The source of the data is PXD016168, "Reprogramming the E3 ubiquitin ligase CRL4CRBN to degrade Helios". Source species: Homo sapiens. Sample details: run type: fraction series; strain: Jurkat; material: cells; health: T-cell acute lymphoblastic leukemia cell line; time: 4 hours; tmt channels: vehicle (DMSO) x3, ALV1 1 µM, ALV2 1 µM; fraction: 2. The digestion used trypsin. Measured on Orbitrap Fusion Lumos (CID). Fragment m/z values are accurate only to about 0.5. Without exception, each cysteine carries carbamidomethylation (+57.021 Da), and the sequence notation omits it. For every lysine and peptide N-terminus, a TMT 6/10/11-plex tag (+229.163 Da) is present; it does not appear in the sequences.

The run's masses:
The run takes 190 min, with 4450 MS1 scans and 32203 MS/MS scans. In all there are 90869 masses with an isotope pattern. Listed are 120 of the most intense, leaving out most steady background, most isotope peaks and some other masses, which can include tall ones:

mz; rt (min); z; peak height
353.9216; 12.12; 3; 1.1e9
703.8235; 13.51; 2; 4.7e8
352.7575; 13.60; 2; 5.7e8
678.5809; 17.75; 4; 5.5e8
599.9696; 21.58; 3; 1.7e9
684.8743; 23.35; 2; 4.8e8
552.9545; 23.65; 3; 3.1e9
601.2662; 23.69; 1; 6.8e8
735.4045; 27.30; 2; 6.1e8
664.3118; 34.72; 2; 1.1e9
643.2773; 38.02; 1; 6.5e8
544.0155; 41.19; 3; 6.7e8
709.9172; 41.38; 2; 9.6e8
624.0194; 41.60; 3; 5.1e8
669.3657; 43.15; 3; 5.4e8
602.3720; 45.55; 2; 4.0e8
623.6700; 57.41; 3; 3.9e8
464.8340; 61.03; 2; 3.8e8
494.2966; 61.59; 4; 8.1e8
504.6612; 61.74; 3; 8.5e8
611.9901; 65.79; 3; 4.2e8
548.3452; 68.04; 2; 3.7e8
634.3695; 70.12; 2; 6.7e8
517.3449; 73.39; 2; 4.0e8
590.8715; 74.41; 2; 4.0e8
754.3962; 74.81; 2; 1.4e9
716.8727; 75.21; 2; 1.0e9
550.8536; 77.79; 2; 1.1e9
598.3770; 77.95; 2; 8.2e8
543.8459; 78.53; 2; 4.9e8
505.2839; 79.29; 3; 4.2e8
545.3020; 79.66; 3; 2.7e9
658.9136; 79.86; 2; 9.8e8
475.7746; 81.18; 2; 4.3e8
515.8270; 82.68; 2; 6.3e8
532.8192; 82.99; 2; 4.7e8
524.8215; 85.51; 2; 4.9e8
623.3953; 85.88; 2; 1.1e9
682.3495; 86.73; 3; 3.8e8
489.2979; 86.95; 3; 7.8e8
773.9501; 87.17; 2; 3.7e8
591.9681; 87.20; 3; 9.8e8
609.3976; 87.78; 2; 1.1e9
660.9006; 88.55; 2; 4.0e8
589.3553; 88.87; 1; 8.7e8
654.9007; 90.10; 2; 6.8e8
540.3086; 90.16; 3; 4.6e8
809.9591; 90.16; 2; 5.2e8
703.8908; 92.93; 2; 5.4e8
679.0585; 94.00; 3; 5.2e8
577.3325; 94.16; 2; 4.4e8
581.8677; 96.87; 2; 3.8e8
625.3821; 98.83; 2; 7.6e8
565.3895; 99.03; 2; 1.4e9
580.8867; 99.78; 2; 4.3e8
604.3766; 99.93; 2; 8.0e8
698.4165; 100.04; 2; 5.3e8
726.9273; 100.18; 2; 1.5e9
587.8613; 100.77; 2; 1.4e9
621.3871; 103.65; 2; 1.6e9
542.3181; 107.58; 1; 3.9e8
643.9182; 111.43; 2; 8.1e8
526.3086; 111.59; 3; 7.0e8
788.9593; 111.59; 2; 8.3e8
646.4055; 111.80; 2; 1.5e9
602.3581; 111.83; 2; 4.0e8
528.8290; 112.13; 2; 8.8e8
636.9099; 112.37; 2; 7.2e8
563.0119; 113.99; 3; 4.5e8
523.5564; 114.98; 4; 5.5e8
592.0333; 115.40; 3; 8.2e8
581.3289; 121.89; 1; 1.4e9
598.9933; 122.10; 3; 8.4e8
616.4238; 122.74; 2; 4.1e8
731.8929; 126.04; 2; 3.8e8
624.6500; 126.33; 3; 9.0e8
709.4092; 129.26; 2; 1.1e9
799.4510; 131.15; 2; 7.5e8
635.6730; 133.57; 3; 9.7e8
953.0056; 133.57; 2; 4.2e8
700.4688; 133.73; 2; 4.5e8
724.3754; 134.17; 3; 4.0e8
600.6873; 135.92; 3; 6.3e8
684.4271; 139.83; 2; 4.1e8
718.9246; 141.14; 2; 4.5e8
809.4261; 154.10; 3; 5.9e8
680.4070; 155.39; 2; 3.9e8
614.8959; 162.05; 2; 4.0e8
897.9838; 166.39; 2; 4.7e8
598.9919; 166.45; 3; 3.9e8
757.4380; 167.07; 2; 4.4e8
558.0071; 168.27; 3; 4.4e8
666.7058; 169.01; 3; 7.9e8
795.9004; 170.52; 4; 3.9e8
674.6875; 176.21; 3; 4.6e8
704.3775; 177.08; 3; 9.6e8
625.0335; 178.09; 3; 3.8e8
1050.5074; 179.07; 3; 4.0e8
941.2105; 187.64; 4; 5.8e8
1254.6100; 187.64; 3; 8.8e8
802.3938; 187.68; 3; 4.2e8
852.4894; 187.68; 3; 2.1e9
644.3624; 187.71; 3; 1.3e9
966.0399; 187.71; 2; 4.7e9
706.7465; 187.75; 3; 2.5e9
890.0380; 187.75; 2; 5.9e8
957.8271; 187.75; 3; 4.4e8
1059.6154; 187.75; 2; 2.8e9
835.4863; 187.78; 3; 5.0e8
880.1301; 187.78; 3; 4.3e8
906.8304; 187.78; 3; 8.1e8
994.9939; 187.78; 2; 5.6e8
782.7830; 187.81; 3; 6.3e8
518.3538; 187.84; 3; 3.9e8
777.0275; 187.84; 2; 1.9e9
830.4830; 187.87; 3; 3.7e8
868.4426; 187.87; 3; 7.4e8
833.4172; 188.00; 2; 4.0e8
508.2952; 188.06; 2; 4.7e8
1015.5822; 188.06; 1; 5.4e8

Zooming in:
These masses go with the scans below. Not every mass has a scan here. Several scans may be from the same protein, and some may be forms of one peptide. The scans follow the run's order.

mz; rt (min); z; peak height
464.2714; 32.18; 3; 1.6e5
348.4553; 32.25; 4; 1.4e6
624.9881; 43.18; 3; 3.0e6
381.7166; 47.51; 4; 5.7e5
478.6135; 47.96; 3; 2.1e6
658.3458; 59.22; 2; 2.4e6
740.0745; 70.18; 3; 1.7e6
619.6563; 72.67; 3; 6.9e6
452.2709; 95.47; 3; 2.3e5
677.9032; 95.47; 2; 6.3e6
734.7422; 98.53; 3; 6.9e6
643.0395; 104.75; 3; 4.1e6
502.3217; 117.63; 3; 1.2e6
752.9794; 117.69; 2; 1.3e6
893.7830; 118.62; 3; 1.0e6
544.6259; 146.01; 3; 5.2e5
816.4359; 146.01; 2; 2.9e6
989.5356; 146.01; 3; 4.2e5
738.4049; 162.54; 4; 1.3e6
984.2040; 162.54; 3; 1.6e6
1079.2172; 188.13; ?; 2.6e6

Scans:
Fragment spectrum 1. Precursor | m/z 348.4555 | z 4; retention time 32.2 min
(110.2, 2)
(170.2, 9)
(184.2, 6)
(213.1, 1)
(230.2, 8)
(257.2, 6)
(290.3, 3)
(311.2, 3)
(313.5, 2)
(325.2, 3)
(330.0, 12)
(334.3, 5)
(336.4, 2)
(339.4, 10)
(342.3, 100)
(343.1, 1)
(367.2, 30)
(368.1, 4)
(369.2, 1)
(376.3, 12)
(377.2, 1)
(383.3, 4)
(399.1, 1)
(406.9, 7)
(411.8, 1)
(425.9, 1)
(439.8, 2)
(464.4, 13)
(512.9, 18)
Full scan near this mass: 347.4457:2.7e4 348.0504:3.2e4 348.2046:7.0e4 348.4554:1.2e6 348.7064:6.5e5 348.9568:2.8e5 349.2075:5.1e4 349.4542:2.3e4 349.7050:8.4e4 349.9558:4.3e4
Identified fragments:
| m/z | ion |
|---|---|
| 376.3 | y1 |
| 257.2 | y2^2+ |
| 406.9 | y4^2+ |
| 512.9 | y6^2+ |
| 342.3 | y6^3+ |
| 367.2 | b1 |
| 184.2 | b1^2+ |
| 290.3 | b3^2+ |
| 383.3 | b4^2+ |
| 439.8 | b5^2+ |
| 339.4 | b6^3+ or a1 |
| 464.4 | b2 or y5^2+ |
| 368.1 | b1 13C |
| 377.2 | y1 13C |
Candidate: HPDWLHK (prob. 99%)
Source protein: DNA polymerase epsilon catalytic subunit A (POLE, Q07864)

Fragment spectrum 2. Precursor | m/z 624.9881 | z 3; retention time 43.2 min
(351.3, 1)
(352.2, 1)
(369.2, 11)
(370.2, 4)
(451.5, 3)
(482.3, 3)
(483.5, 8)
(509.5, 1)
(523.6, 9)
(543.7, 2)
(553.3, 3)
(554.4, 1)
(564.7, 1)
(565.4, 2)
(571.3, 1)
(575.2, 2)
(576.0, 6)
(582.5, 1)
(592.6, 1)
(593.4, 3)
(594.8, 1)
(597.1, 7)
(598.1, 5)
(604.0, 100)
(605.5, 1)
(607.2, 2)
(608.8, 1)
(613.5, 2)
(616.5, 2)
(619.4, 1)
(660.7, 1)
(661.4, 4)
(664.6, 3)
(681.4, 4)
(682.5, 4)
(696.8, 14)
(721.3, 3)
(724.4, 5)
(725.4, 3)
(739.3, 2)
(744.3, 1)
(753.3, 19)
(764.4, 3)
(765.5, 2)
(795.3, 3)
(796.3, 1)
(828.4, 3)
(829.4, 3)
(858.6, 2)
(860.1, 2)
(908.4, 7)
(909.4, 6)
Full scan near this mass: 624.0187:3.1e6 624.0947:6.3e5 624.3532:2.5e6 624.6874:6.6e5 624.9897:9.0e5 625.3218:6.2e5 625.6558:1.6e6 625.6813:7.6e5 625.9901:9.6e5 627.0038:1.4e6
Identified fragments:
| m/z | ion |
|---|---|
| 369.2 | y3 |
| 482.3 | y4 |
| 553.3 | y5 |
| 681.4 | y6 |
| 828.4 | y7 |
| 483.5 | y8^2+ |
| 724.4 | b4 |
| 795.3 | b5 |
| 908.4 | b6 |
| 523.6 | b7^2+ |
| 696.8 | b10^2+ |
| 753.3 | b11^2+ |
| 554.4 | y5 13C |
| 796.3 | b5 13C |
Candidate: DTYDALHM(+15.99)QALPPR (prob. 99%)
Source protein: T-cell surface glycoprotein CD3 zeta chain (CD247, P20963)

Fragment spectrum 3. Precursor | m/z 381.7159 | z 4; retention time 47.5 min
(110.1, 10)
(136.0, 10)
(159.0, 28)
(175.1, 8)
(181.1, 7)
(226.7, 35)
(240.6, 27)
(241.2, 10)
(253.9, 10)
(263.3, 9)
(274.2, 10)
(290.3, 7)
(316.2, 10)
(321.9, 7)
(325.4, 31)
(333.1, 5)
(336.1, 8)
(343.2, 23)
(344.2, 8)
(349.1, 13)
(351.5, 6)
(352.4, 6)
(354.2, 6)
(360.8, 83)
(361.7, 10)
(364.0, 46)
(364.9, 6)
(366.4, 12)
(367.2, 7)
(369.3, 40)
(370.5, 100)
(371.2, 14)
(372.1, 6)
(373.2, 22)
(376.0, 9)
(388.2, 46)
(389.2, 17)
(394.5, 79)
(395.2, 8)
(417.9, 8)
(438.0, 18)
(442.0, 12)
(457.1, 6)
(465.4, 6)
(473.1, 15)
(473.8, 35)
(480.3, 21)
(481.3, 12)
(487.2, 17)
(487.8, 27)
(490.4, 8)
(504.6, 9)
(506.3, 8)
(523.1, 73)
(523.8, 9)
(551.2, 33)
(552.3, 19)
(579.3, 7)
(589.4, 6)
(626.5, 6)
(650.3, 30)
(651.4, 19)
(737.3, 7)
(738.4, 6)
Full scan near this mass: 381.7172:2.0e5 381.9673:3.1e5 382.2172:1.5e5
Identified fragments:
| m/z | ion |
|---|---|
| 175.1 | y1 |
| 274.2 | y2 |
| 388.2 | y3 |
| 551.2 | y4 |
| 737.3 | y5 |
| 369.3 | y5^2+ |
| 438.0 | y6^2+ |
| 473.1 | y7^2+ |
| 523.1 | y8^2+ |
| 349.1 | y8^3+ |
| 343.2 | b1 |
| 480.3 | b2 |
| 579.3 | b3 |
| 290.3 | b3^2+ |
| 650.3 | b4 |
| 487.2 | b6^2+ |
| 394.5 | b5^2+ or y9^3+ |
| 110.1 | immonium H |
| 136.0 | immonium Y |
| 159.0 | immonium W |
Candidate: IHVAHWYNVR (prob. 99%)
Source protein: DNA polymerase epsilon catalytic subunit A (POLE, Q07864)

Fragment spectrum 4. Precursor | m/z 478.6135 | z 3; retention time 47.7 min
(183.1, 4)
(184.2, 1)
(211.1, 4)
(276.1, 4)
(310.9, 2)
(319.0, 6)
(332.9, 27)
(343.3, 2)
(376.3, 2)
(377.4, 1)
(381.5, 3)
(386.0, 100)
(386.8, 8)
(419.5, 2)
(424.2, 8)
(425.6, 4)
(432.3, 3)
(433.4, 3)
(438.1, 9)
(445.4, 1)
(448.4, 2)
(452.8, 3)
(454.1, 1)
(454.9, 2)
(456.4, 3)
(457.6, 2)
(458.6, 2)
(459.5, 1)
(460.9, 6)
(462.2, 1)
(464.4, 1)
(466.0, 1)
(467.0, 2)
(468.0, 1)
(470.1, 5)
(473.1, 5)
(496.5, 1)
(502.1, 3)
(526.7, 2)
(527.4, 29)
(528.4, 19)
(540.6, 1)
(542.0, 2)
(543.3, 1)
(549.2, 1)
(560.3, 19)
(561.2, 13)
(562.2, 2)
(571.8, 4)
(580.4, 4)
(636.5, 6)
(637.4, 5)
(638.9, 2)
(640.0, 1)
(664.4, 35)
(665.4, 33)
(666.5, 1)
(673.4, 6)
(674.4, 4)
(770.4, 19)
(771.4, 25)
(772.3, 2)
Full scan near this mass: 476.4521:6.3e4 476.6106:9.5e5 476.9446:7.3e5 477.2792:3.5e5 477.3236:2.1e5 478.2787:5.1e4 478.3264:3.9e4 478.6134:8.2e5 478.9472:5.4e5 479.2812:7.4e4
Identified fragments:
| m/z | ion |
|---|---|
| 276.1 | y2 |
| 432.3 | y3 |
| 560.3 | y4 |
| 673.4 | y5 |
| 770.4 | y6 |
| 386.0 | y6^2+ |
| 456.4 | b2 |
| 527.4 | b3 |
| 664.4 | b4 |
| 332.9 | b4^2+ |
| 438.1 | b6^2+ |
| 502.1 | b7^2+ |
| 636.5 | a4 |
Candidate: LLAHPLQRPC (prob. 99%)
Source protein: BRISC and BRCA1-A complex member 1 (BABAM1, Q9NWV8)

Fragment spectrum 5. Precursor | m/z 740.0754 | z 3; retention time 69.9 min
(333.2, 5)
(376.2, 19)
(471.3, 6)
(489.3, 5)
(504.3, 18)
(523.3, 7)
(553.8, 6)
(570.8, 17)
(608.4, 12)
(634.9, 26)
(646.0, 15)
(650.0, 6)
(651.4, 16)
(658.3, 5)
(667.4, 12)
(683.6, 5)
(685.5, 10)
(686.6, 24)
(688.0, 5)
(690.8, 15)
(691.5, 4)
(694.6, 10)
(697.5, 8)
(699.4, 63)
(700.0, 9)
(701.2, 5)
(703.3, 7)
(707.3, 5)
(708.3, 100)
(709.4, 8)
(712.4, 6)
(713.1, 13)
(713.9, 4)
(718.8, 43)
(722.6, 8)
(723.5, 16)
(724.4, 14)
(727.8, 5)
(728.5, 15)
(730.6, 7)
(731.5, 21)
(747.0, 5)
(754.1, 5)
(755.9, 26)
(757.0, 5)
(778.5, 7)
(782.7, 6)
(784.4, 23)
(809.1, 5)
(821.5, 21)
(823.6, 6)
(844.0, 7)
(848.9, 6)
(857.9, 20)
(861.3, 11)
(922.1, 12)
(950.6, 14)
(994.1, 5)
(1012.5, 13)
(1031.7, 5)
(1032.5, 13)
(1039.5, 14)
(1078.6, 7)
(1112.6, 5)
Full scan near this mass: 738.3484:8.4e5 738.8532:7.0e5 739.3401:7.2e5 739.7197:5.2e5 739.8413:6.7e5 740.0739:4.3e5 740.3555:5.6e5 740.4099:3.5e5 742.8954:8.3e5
Identified fragments:
| m/z | ion |
|---|---|
| 376.2 | y1 |
| 504.3 | y2 |
| 651.4 | y3 |
| 708.3 | y4 |
| 821.5 | y5 |
| 950.6 | y6 |
| 1078.6 | y7 |
| 471.3 | b3 |
| 608.4 | b4 |
| 333.2 | b5^2+ |
| 778.5 | b6 |
| 1012.5 | b8 |
| 570.8 | b9^2+ |
| 634.9 | b10^2+ |
| 699.4 | b11^2+ |
| 755.9 | b12^2+ |
| 784.4 | b13^2+ |
| 857.9 | b14^2+ |
| 922.1 | b15^2+ |
| 848.9 | b14-H2O^2+ |
| 709.4 | y4 13C |
Candidate: AAVHGLSM(+15.99)QQEIGFQK (prob. 99%)
Source protein: DNA polymerase epsilon catalytic subunit A (POLE, Q07864)

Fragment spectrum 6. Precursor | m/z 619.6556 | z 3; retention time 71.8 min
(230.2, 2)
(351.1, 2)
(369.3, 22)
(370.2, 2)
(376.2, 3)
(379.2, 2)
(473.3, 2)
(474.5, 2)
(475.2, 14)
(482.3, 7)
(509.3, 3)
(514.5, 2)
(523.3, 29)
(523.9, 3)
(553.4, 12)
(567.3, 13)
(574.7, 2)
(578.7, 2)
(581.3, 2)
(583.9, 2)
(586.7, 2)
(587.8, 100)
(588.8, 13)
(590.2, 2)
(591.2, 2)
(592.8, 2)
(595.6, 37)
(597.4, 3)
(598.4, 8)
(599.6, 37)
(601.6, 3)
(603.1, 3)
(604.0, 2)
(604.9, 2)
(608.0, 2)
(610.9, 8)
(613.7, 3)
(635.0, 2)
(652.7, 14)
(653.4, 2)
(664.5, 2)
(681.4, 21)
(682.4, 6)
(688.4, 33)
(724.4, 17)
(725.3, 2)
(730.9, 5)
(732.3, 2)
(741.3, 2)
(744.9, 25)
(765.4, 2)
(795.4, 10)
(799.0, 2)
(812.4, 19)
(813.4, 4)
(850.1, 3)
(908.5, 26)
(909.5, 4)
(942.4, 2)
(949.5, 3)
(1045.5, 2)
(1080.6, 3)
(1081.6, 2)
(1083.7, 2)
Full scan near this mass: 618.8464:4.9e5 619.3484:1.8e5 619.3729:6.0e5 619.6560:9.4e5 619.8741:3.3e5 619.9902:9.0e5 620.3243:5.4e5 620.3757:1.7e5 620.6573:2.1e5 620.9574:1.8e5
Against scan 2, the neutral mass is about 16.00 Da lighter. Shared peaks include scan 2's b4, b5, b6, b7^2+, y3, y4, y5 and y6. Moved by the same mass, divided by the ion's charge: scan 2's b10^2+ to 688.4, b11^2+ to 744.9, y7 to 812.4, y8^2+ to 475.2.
Identified fragments:
| m/z | ion |
|---|---|
| 369.3 | y3 |
| 482.3 | y4 |
| 553.4 | y5 |
| 681.4 | y6 |
| 812.4 | y7 |
| 949.5 | y8 |
| 475.2 | y8^2+ |
| 567.3 | y10^2+ |
| 724.4 | b4 |
| 795.4 | b5 |
| 908.5 | b6 |
| 1045.5 | b7 |
| 523.3 | b7^2+ |
| 652.7 | b9^2+ |
| 688.4 | b10^2+ |
| 744.9 | b11^2+ |
| 664.5 | y6-NH3 |
| 591.2 | b3-H2O |
| 370.2 | y3 13C |
| 682.4 | y6 13C |
| 725.3 | b4 13C |
| 813.4 | y7 13C |
| 909.5 | b6 13C |
Candidate: DTYDALHMQALPPR (prob. 99%)
Source protein: T-cell surface glycoprotein CD3 zeta chain (CD247, P20963)

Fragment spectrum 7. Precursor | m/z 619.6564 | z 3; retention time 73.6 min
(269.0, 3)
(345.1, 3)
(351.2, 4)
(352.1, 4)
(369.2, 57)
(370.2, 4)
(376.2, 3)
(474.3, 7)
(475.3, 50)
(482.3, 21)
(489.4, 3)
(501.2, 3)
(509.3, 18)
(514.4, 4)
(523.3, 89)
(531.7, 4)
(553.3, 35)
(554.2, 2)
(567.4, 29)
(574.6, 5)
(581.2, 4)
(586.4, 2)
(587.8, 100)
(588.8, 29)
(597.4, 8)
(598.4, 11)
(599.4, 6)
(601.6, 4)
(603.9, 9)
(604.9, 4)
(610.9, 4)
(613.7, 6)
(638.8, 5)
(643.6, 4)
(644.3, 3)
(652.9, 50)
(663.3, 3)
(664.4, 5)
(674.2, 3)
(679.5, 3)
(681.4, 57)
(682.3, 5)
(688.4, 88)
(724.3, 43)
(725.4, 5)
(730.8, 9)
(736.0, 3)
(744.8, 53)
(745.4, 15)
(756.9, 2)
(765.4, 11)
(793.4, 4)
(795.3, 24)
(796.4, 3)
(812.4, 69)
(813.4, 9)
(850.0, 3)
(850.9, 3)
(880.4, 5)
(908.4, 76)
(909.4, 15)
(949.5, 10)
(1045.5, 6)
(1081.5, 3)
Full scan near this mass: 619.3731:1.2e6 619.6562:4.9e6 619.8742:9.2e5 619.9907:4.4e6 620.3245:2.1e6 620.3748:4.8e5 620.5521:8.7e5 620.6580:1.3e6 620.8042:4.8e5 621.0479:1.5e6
Same precursor as scan 6, but 2 min later. Recurring here: that scan's y3, y4, y5, y6, y7, y8, y8^2+ and y10^2+.
Identified fragments:
| m/z | ion |
|---|---|
| 369.2 | y3 |
| 482.3 | y4 |
| 553.3 | y5 |
| 681.4 | y6 |
| 812.4 | y7 |
| 949.5 | y8 |
| 475.3 | y8^2+ |
| 567.4 | y10^2+ |
| 756.9 | y13^2+ |
| 345.1 | b1 |
| 724.3 | b4 |
| 795.3 | b5 |
| 908.4 | b6 |
| 1045.5 | b7 |
| 523.3 | b7^2+ |
| 652.9 | b9^2+ |
| 688.4 | b10^2+ |
| 744.8 | b11^2+ |
| 793.4 | b12^2+ |
| 351.2 | y3-H2O |
| 352.1 | y3-NH3 |
| 664.4 | y6-NH3 |
| 581.2 | a3 |
| 880.4 | a6 |
| 370.2 | y3 13C |
| 554.2 | y5 13C |
| 682.3 | y6 13C |
| 725.4 | b4 13C |
| 796.4 | b5 13C |
| 813.4 | y7 13C |
| 909.4 | b6 13C |
Candidate: DTYDALHMQALPPR (prob. 99%)
Source protein: T-cell surface glycoprotein CD3 zeta chain (CD247, P20963)

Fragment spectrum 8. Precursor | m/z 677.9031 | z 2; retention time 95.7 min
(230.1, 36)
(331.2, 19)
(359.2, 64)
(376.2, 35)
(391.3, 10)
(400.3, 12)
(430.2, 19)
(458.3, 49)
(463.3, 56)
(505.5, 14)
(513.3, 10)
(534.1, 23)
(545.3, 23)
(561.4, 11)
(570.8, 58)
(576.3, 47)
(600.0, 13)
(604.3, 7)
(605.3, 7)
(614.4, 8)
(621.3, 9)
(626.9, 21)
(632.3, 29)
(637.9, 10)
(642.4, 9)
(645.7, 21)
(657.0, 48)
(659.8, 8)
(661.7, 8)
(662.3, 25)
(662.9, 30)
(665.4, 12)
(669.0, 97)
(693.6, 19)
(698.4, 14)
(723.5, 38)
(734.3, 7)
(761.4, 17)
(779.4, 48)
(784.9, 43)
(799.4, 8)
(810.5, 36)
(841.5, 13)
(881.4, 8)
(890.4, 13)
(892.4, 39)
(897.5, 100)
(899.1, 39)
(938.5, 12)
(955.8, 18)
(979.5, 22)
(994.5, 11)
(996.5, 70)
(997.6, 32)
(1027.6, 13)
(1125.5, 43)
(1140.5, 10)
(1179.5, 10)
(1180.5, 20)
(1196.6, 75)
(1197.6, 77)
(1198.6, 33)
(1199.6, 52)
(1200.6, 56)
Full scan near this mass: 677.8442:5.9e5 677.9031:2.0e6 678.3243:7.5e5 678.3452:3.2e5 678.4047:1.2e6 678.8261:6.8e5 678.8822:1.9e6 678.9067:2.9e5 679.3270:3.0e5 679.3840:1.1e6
Identified fragments:
| m/z | ion |
|---|---|
| 376.2 | y1 |
| 463.3 | y2 |
| 576.3 | y3 |
| 723.5 | y4 |
| 810.5 | y5 |
| 897.5 | y6 |
| 996.5 | y7 |
| 359.2 | b1 |
| 458.3 | b2 |
| 545.3 | b3 |
| 632.3 | b4 |
| 779.4 | b5 |
| 892.4 | b6 |
| 979.5 | b7 |
| 614.4 | b4-H2O |
| 761.4 | b5-H2O |
| 331.2 | a1 |
| 430.2 | a2 |
| 604.3 | a4 |
| 669.0 | p-H2O^2+ |
| 997.6 | y7 13C |
Candidate: EVSSFLSK (prob. 99%)
Source protein: DNA polymerase epsilon catalytic subunit A (POLE, Q07864)

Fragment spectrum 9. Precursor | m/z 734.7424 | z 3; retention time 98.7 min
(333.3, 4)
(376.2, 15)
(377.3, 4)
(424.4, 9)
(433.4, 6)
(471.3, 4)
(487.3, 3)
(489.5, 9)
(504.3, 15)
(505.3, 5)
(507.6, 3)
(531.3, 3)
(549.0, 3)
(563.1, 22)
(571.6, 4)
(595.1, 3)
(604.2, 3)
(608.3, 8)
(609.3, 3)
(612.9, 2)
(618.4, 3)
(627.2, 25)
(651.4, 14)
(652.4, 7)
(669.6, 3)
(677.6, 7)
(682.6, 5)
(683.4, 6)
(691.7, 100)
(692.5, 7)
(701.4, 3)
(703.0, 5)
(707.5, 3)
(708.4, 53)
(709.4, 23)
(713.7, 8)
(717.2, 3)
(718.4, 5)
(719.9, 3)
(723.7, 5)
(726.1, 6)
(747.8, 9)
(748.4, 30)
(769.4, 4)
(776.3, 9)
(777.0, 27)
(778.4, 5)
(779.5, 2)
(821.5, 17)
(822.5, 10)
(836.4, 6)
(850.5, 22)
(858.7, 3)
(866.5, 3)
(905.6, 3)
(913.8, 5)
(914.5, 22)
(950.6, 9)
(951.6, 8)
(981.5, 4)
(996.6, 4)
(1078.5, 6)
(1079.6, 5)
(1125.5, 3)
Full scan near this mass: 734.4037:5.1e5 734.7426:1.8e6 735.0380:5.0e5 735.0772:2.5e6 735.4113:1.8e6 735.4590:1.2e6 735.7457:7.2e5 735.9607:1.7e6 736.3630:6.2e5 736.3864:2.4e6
Relative to scan 5, the neutral mass is about 16.00 Da lighter. Recurring here: that scan's b6, y1, y2, y3, y4, y5, y6 and y7. Moved by the same mass, divided by the ion's charge: scan 5's b8 to 996.6, b9^2+ to 563.1, b10^2+ to 627.2, b11^2+ to 691.7, b12^2+ to 747.8.
Identified fragments:
| m/z | ion |
|---|---|
| 376.2 | y1 |
| 504.3 | y2 |
| 651.4 | y3 |
| 708.4 | y4 |
| 821.5 | y5 |
| 950.6 | y6 |
| 1078.5 | y7 |
| 769.4 | y11^2+ |
| 866.5 | y13^2+ |
| 471.3 | b3 |
| 608.3 | b4 |
| 778.4 | b6 |
| 996.6 | b8 |
| 563.1 | b9^2+ |
| 627.2 | b10^2+ |
| 691.7 | b11^2+ |
| 747.8 | b12^2+ |
| 776.3 | b13^2+ |
| 487.3 | y2-NH3 |
| 424.4 | b7-H2O^2+ |
| 377.3 | y1 13C |
| 505.3 | y2 13C |
| 609.3 | b4 13C |
| 652.4 | y3 13C |
| 709.4 | y4 13C |
| 779.5 | b6 13C |
| 822.5 | y5 13C |
| 1079.6 | y7 13C |
Candidate: AAVHGLSMQQEIGFQK (prob. 99%)
Source protein: DNA polymerase epsilon catalytic subunit A (POLE, Q07864)

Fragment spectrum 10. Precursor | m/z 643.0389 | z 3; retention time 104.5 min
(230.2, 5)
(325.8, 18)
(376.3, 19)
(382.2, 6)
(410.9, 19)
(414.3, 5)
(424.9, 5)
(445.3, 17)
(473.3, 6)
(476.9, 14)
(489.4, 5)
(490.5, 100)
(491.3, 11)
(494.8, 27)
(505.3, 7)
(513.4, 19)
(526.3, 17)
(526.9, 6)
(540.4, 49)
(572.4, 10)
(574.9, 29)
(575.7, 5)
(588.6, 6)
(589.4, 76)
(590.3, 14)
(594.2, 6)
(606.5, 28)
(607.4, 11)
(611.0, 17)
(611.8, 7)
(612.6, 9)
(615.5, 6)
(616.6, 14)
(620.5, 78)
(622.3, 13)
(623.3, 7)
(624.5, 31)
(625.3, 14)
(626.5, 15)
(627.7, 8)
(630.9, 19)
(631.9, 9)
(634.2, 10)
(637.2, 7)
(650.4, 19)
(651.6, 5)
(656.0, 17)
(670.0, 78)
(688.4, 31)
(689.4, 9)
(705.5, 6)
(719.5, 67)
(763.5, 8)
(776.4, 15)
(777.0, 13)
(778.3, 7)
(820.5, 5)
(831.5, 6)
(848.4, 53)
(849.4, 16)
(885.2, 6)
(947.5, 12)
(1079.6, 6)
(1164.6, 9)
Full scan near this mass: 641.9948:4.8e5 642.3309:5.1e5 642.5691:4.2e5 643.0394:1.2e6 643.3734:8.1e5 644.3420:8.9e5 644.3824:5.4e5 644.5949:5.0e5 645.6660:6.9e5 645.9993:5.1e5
Identified fragments:
| m/z | ion |
|---|---|
| 376.3 | y1 |
| 589.4 | y3 |
| 688.4 | y4 |
| 848.4 | y5 |
| 424.9 | y5^2+ |
| 947.5 | y6 |
| 1164.6 | y8 |
| 505.3 | y11^3+ |
| 414.3 | b2 |
| 513.4 | b3 |
| 650.4 | b4 |
| 325.8 | b4^2+ |
| 763.5 | b5 |
| 382.2 | b5^2+ |
| 820.5 | b6 |
| 410.9 | b6^2+ |
| 1079.6 | b8 |
| 540.4 | b8^2+ |
| 620.5 | b9^2+ |
| 670.0 | b10^2+ |
| 719.5 | b11^2+ |
| 776.4 | b12^2+ |
| 473.3 | y2-NH3 |
| 572.4 | y3-NH3 |
| 831.5 | y5-NH3 |
| 490.5 | y2 or b7^2+ |
| 637.2 | p-H2O^3+ |
| 590.3 | y3 13C |
| 651.6 | b4 13C |
| 689.4 | y4 13C |
| 849.4 | y5 13C |
Candidate: ALVHLGCVCVVNK (prob. 99%)
Source protein: DNA polymerase epsilon catalytic subunit A (POLE, Q07864)

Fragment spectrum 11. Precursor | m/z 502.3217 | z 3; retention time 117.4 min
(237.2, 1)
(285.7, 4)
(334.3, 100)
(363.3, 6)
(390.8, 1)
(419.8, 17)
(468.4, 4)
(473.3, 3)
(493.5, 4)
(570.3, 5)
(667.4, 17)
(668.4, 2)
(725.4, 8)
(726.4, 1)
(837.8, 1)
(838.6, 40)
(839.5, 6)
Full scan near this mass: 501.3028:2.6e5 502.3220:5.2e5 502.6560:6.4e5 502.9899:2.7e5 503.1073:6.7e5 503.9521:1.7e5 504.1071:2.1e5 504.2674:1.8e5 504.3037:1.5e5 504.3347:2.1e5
Identified fragments:
| m/z | ion |
|---|---|
| 473.3 | y2 |
| 570.3 | y3 |
| 285.7 | y3^2+ |
| 667.4 | y4 |
| 334.3 | y4^2+ |
| 725.4 | b5 |
| 363.3 | b5^2+ |
| 838.6 | b6 |
| 419.8 | b6^2+ |
| 468.4 | b7^2+ |
| 668.4 | y4 13C |
| 726.4 | b5 13C |
| 839.5 | b6 13C |
Candidate: VGPELLPPPK (prob. 90%)
Source protein: DNA polymerase epsilon catalytic subunit A (POLE, Q07864)

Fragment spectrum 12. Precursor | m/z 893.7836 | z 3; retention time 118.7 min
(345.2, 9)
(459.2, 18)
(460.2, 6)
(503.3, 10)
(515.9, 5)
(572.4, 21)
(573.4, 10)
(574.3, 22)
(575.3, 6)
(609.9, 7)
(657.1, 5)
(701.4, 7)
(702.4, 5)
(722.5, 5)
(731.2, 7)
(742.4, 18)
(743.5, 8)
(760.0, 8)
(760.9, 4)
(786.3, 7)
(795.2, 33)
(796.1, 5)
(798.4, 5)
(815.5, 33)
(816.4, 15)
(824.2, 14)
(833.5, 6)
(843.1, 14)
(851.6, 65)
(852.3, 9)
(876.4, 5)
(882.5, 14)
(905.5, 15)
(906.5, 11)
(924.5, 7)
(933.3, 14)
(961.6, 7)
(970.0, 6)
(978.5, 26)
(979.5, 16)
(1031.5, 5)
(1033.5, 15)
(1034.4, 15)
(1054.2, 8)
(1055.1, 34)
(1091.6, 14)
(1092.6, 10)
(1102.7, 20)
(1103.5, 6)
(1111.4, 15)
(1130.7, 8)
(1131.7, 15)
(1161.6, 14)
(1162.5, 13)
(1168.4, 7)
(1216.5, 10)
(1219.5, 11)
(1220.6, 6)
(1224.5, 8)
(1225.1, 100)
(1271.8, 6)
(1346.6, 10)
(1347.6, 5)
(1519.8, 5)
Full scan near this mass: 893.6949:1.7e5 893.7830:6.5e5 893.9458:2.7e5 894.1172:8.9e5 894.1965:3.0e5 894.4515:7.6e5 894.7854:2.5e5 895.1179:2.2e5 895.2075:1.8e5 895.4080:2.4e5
Identified fragments:
| m/z | ion |
|---|---|
| 345.2 | y3 |
| 459.2 | y4 |
| 572.4 | y5 |
| 701.4 | y6 |
| 815.5 | y7 |
| 978.5 | y8 |
| 1091.6 | y9 |
| 1219.5 | y10 |
| 760.0 | y13^2+ |
| 824.2 | y14^2+ |
| 503.3 | b3 |
| 574.3 | b4 |
| 742.4 | b6 |
| 905.5 | b7 |
| 1033.5 | b8 |
| 1161.6 | b9 |
| 1346.6 | b11 |
| 795.2 | b13^2+ |
| 851.6 | b14^2+ |
| 933.3 | b15^2+ |
| 1111.4 | b18^2+ |
| 1224.5 | b20^2+ |
| 798.4 | y7-NH3 |
| 961.6 | y8-NH3 |
| 460.2 | y4 13C |
| 573.4 | y5 13C |
| 575.3 | b4 13C |
| 743.5 | b6 13C |
| 816.4 | y7 13C |
| 906.5 | b7 13C |
| 979.5 | y8 13C |
| 1092.6 | y9 13C |
| 1220.6 | y10 13C |
| 1347.6 | b11 13C |
Candidate: SADAPAYQQGQNQLYNELNLGR (prob. 99%)
Source protein: T-cell surface glycoprotein CD3 zeta chain (CD247, P20963)

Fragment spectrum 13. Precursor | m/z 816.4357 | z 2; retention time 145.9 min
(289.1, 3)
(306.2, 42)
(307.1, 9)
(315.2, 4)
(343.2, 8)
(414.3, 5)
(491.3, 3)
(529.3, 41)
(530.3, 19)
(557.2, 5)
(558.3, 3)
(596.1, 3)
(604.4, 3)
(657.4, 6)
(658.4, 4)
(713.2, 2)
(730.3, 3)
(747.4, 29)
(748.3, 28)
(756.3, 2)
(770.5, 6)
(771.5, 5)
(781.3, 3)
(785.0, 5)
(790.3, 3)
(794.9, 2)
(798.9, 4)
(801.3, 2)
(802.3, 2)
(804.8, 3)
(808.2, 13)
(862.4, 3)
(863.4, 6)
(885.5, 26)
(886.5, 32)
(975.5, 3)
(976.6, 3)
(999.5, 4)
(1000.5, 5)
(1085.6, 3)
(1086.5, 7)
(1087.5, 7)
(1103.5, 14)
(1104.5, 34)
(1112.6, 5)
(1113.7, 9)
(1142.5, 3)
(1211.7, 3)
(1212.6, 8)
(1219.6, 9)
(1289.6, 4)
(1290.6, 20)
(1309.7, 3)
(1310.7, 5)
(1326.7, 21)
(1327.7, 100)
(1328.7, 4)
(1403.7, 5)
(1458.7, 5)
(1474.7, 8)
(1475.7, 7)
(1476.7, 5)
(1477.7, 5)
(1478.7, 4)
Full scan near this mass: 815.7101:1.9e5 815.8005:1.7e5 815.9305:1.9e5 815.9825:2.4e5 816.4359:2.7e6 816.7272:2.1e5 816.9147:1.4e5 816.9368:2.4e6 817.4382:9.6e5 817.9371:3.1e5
Identified fragments:
| m/z | ion |
|---|---|
| 306.2 | y2 |
| 747.4 | y6 |
| 862.4 | y7 |
| 975.5 | y8 |
| 1103.5 | y9 |
| 1289.6 | y11 |
| 343.2 | b1 |
| 414.3 | b2 |
| 529.3 | b3 |
| 657.4 | b4 |
| 770.5 | b5 |
| 885.5 | b6 |
| 999.5 | b7 |
| 1112.6 | b8 |
| 1211.7 | b9 |
| 1326.7 | b10 |
| 289.1 | y2-NH3 |
| 730.3 | y6-NH3 |
| 1085.6 | y9-H2O |
| 1086.5 | y9-NH3 |
| 1309.7 | b10-NH3 |
| 315.2 | a1 |
| 808.2 | p-NH3^2+ |
| 530.3 | b3 13C |
Candidate: IADQLDNIVDMR (prob. 99%)
Source protein: DNA polymerase epsilon catalytic subunit A (POLE, Q07864)

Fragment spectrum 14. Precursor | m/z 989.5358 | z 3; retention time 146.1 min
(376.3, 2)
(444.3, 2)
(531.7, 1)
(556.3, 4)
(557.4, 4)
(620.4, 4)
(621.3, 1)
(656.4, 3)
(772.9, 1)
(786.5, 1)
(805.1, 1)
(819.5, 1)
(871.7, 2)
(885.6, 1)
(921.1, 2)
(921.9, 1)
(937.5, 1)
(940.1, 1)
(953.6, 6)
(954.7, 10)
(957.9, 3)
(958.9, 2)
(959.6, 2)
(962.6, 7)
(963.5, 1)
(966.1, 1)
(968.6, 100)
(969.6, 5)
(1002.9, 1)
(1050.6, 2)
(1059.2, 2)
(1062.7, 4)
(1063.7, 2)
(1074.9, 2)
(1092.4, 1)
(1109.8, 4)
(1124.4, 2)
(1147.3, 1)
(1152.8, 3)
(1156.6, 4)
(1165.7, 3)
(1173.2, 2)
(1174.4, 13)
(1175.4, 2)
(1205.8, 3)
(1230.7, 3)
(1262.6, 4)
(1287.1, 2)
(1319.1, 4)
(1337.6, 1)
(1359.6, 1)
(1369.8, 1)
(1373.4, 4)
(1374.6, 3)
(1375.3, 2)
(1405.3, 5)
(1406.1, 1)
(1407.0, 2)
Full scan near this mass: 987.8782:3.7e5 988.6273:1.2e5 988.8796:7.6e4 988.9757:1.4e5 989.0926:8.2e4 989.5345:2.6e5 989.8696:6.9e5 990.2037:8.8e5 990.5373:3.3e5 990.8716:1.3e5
Identified fragments:
| m/z | ion |
|---|---|
| 620.4 | y3 |
| 1074.9 | y16^2+ |
| 1205.8 | y18^2+ |
| 1319.1 | y20^2+ |
| 444.3 | b2 |
| 656.4 | b4 |
| 1062.7 | b7 |
| 1109.8 | b17^2+ |
| 1174.4 | b18^2+ |
| 621.3 | y3 13C |
| 1063.7 | b7 13C |
Candidate: TILVYSRPPCQPQFSLTEPM(+15.99)K (prob. 99%)
Source protein: BRISC and BRCA1-A complex member 1 (BABAM1, Q9NWV8)

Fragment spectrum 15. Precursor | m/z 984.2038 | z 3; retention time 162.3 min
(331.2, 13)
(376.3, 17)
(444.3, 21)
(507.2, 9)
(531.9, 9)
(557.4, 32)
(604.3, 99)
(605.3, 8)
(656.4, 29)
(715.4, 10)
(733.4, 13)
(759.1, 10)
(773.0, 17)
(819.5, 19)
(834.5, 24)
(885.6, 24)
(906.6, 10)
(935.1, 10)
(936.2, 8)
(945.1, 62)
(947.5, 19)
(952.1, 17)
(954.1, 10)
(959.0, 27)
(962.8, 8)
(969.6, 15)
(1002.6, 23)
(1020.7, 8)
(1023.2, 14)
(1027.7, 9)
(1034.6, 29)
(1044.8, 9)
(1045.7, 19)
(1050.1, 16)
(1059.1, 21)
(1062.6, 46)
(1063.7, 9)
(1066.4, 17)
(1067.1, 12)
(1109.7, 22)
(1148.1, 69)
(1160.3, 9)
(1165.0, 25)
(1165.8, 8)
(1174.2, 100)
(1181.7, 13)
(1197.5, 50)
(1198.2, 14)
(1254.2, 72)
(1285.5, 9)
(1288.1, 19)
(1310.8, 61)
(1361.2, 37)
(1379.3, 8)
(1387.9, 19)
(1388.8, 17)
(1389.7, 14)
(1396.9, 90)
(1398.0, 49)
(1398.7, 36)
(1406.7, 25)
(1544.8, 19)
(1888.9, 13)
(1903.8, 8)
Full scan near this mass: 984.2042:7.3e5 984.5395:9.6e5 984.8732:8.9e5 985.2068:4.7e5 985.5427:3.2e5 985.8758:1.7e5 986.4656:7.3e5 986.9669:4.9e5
Compared with scan 14, this peptide measures about 16.00 Da lighter. Recurring here: that scan's b2, b4, b7, b17^2+ and b18^2+. Moved by the same mass, divided by the ion's charge: that scan's y3 to 604.3, y16^2+ to 1066.4, y18^2+ to 1197.5, y20^2+ to 1310.8.
Identified fragments:
| m/z | ion |
|---|---|
| 376.3 | y1 |
| 507.2 | y2 |
| 604.3 | y3 |
| 733.4 | y4 |
| 834.5 | y5 |
| 947.5 | y6 |
| 1034.6 | y7 |
| 1181.7 | y8 |
| 1406.7 | y10 |
| 1888.9 | y14 |
| 945.1 | y14^2+ |
| 1023.2 | y15^2+ |
| 1066.4 | y16^2+ |
| 1148.1 | y17^2+ |
| 1197.5 | y18^2+ |
| 1254.2 | y19^2+ |
| 1310.8 | y20^2+ |
| 331.2 | b1 |
| 444.3 | b2 |
| 557.4 | b3 |
| 656.4 | b4 |
| 819.5 | b5 |
| 906.6 | b6 |
| 1062.6 | b7 |
| 531.9 | b7^2+ |
| 1544.8 | b11 |
| 773.0 | b11^2+ |
| 885.6 | b13^2+ |
| 959.0 | b14^2+ |
| 1002.6 | b15^2+ |
| 1059.1 | b16^2+ |
| 1109.7 | b17^2+ |
| 1174.2 | b18^2+ |
| 1288.1 | b20^2+ |
| 715.4 | y4-H2O |
| 759.1 | y11-H2O^2+ |
| 1045.7 | b7-NH3 |
| 1050.1 | b16-H2O^2+ |
| 605.3 | y3 13C |
| 1063.7 | b7 13C |
Candidate: TILVYSRPPCQPQFSLTEPMK (prob. 99%)
Source protein: BRISC and BRCA1-A complex member 1 (BABAM1, Q9NWV8)

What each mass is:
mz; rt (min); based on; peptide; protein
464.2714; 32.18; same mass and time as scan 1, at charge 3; HPDWLHK; POLE
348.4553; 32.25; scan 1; HPDWLHK; POLE
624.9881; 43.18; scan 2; DTYDALHM(+15.99)QALPPR; CD247
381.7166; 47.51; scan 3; IHVAHWYNVR; POLE
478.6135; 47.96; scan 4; LLAHPLQRPC; BABAM1
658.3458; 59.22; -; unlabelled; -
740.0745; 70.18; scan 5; AAVHGLSM(+15.99)QQEIGFQK; POLE
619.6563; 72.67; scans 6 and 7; DTYDALHMQALPPR; CD247
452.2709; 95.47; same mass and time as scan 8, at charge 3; EVSSFLSK; POLE
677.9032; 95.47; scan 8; EVSSFLSK; POLE
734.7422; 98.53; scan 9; AAVHGLSMQQEIGFQK; POLE
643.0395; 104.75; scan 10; ALVHLGCVCVVNK; POLE
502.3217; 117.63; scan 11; VGPELLPPPK; POLE
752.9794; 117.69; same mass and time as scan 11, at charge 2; VGPELLPPPK; POLE
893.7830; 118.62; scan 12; SADAPAYQQGQNQLYNELNLGR; CD247
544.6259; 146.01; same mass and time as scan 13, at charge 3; IADQLDNIVDMR; POLE
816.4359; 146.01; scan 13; IADQLDNIVDMR; POLE
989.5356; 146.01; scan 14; TILVYSRPPCQPQFSLTEPM(+15.99)K; BABAM1
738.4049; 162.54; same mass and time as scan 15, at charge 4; TILVYSRPPCQPQFSLTEPMK; BABAM1
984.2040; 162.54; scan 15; TILVYSRPPCQPQFSLTEPMK; BABAM1
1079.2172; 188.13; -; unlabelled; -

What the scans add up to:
- Scans 1, 3, 5, 8, 9, 10, 11 and 13: 7 peptides of DNA polymerase epsilon catalytic subunit A (POLE, Q07864). These scans cover residues 115-122, 211-222, 238-247, 376-391, 1163-1169, 1437-1449 and 1541-1550 of its 2286 residues.
- Scans 2, 6, 7 and 12: 2 peptides of T-cell surface glycoprotein CD3 zeta chain (CD247, P20963). These scans cover residues 58-79 and 151-164 of its 164 residues.
- Scans 4, 14 and 15: 2 peptides of BRISC and BRCA1-A complex member 1 (BABAM1, Q9NWV8). These scans cover residues 213-233 and 298-307 of its 329 residues.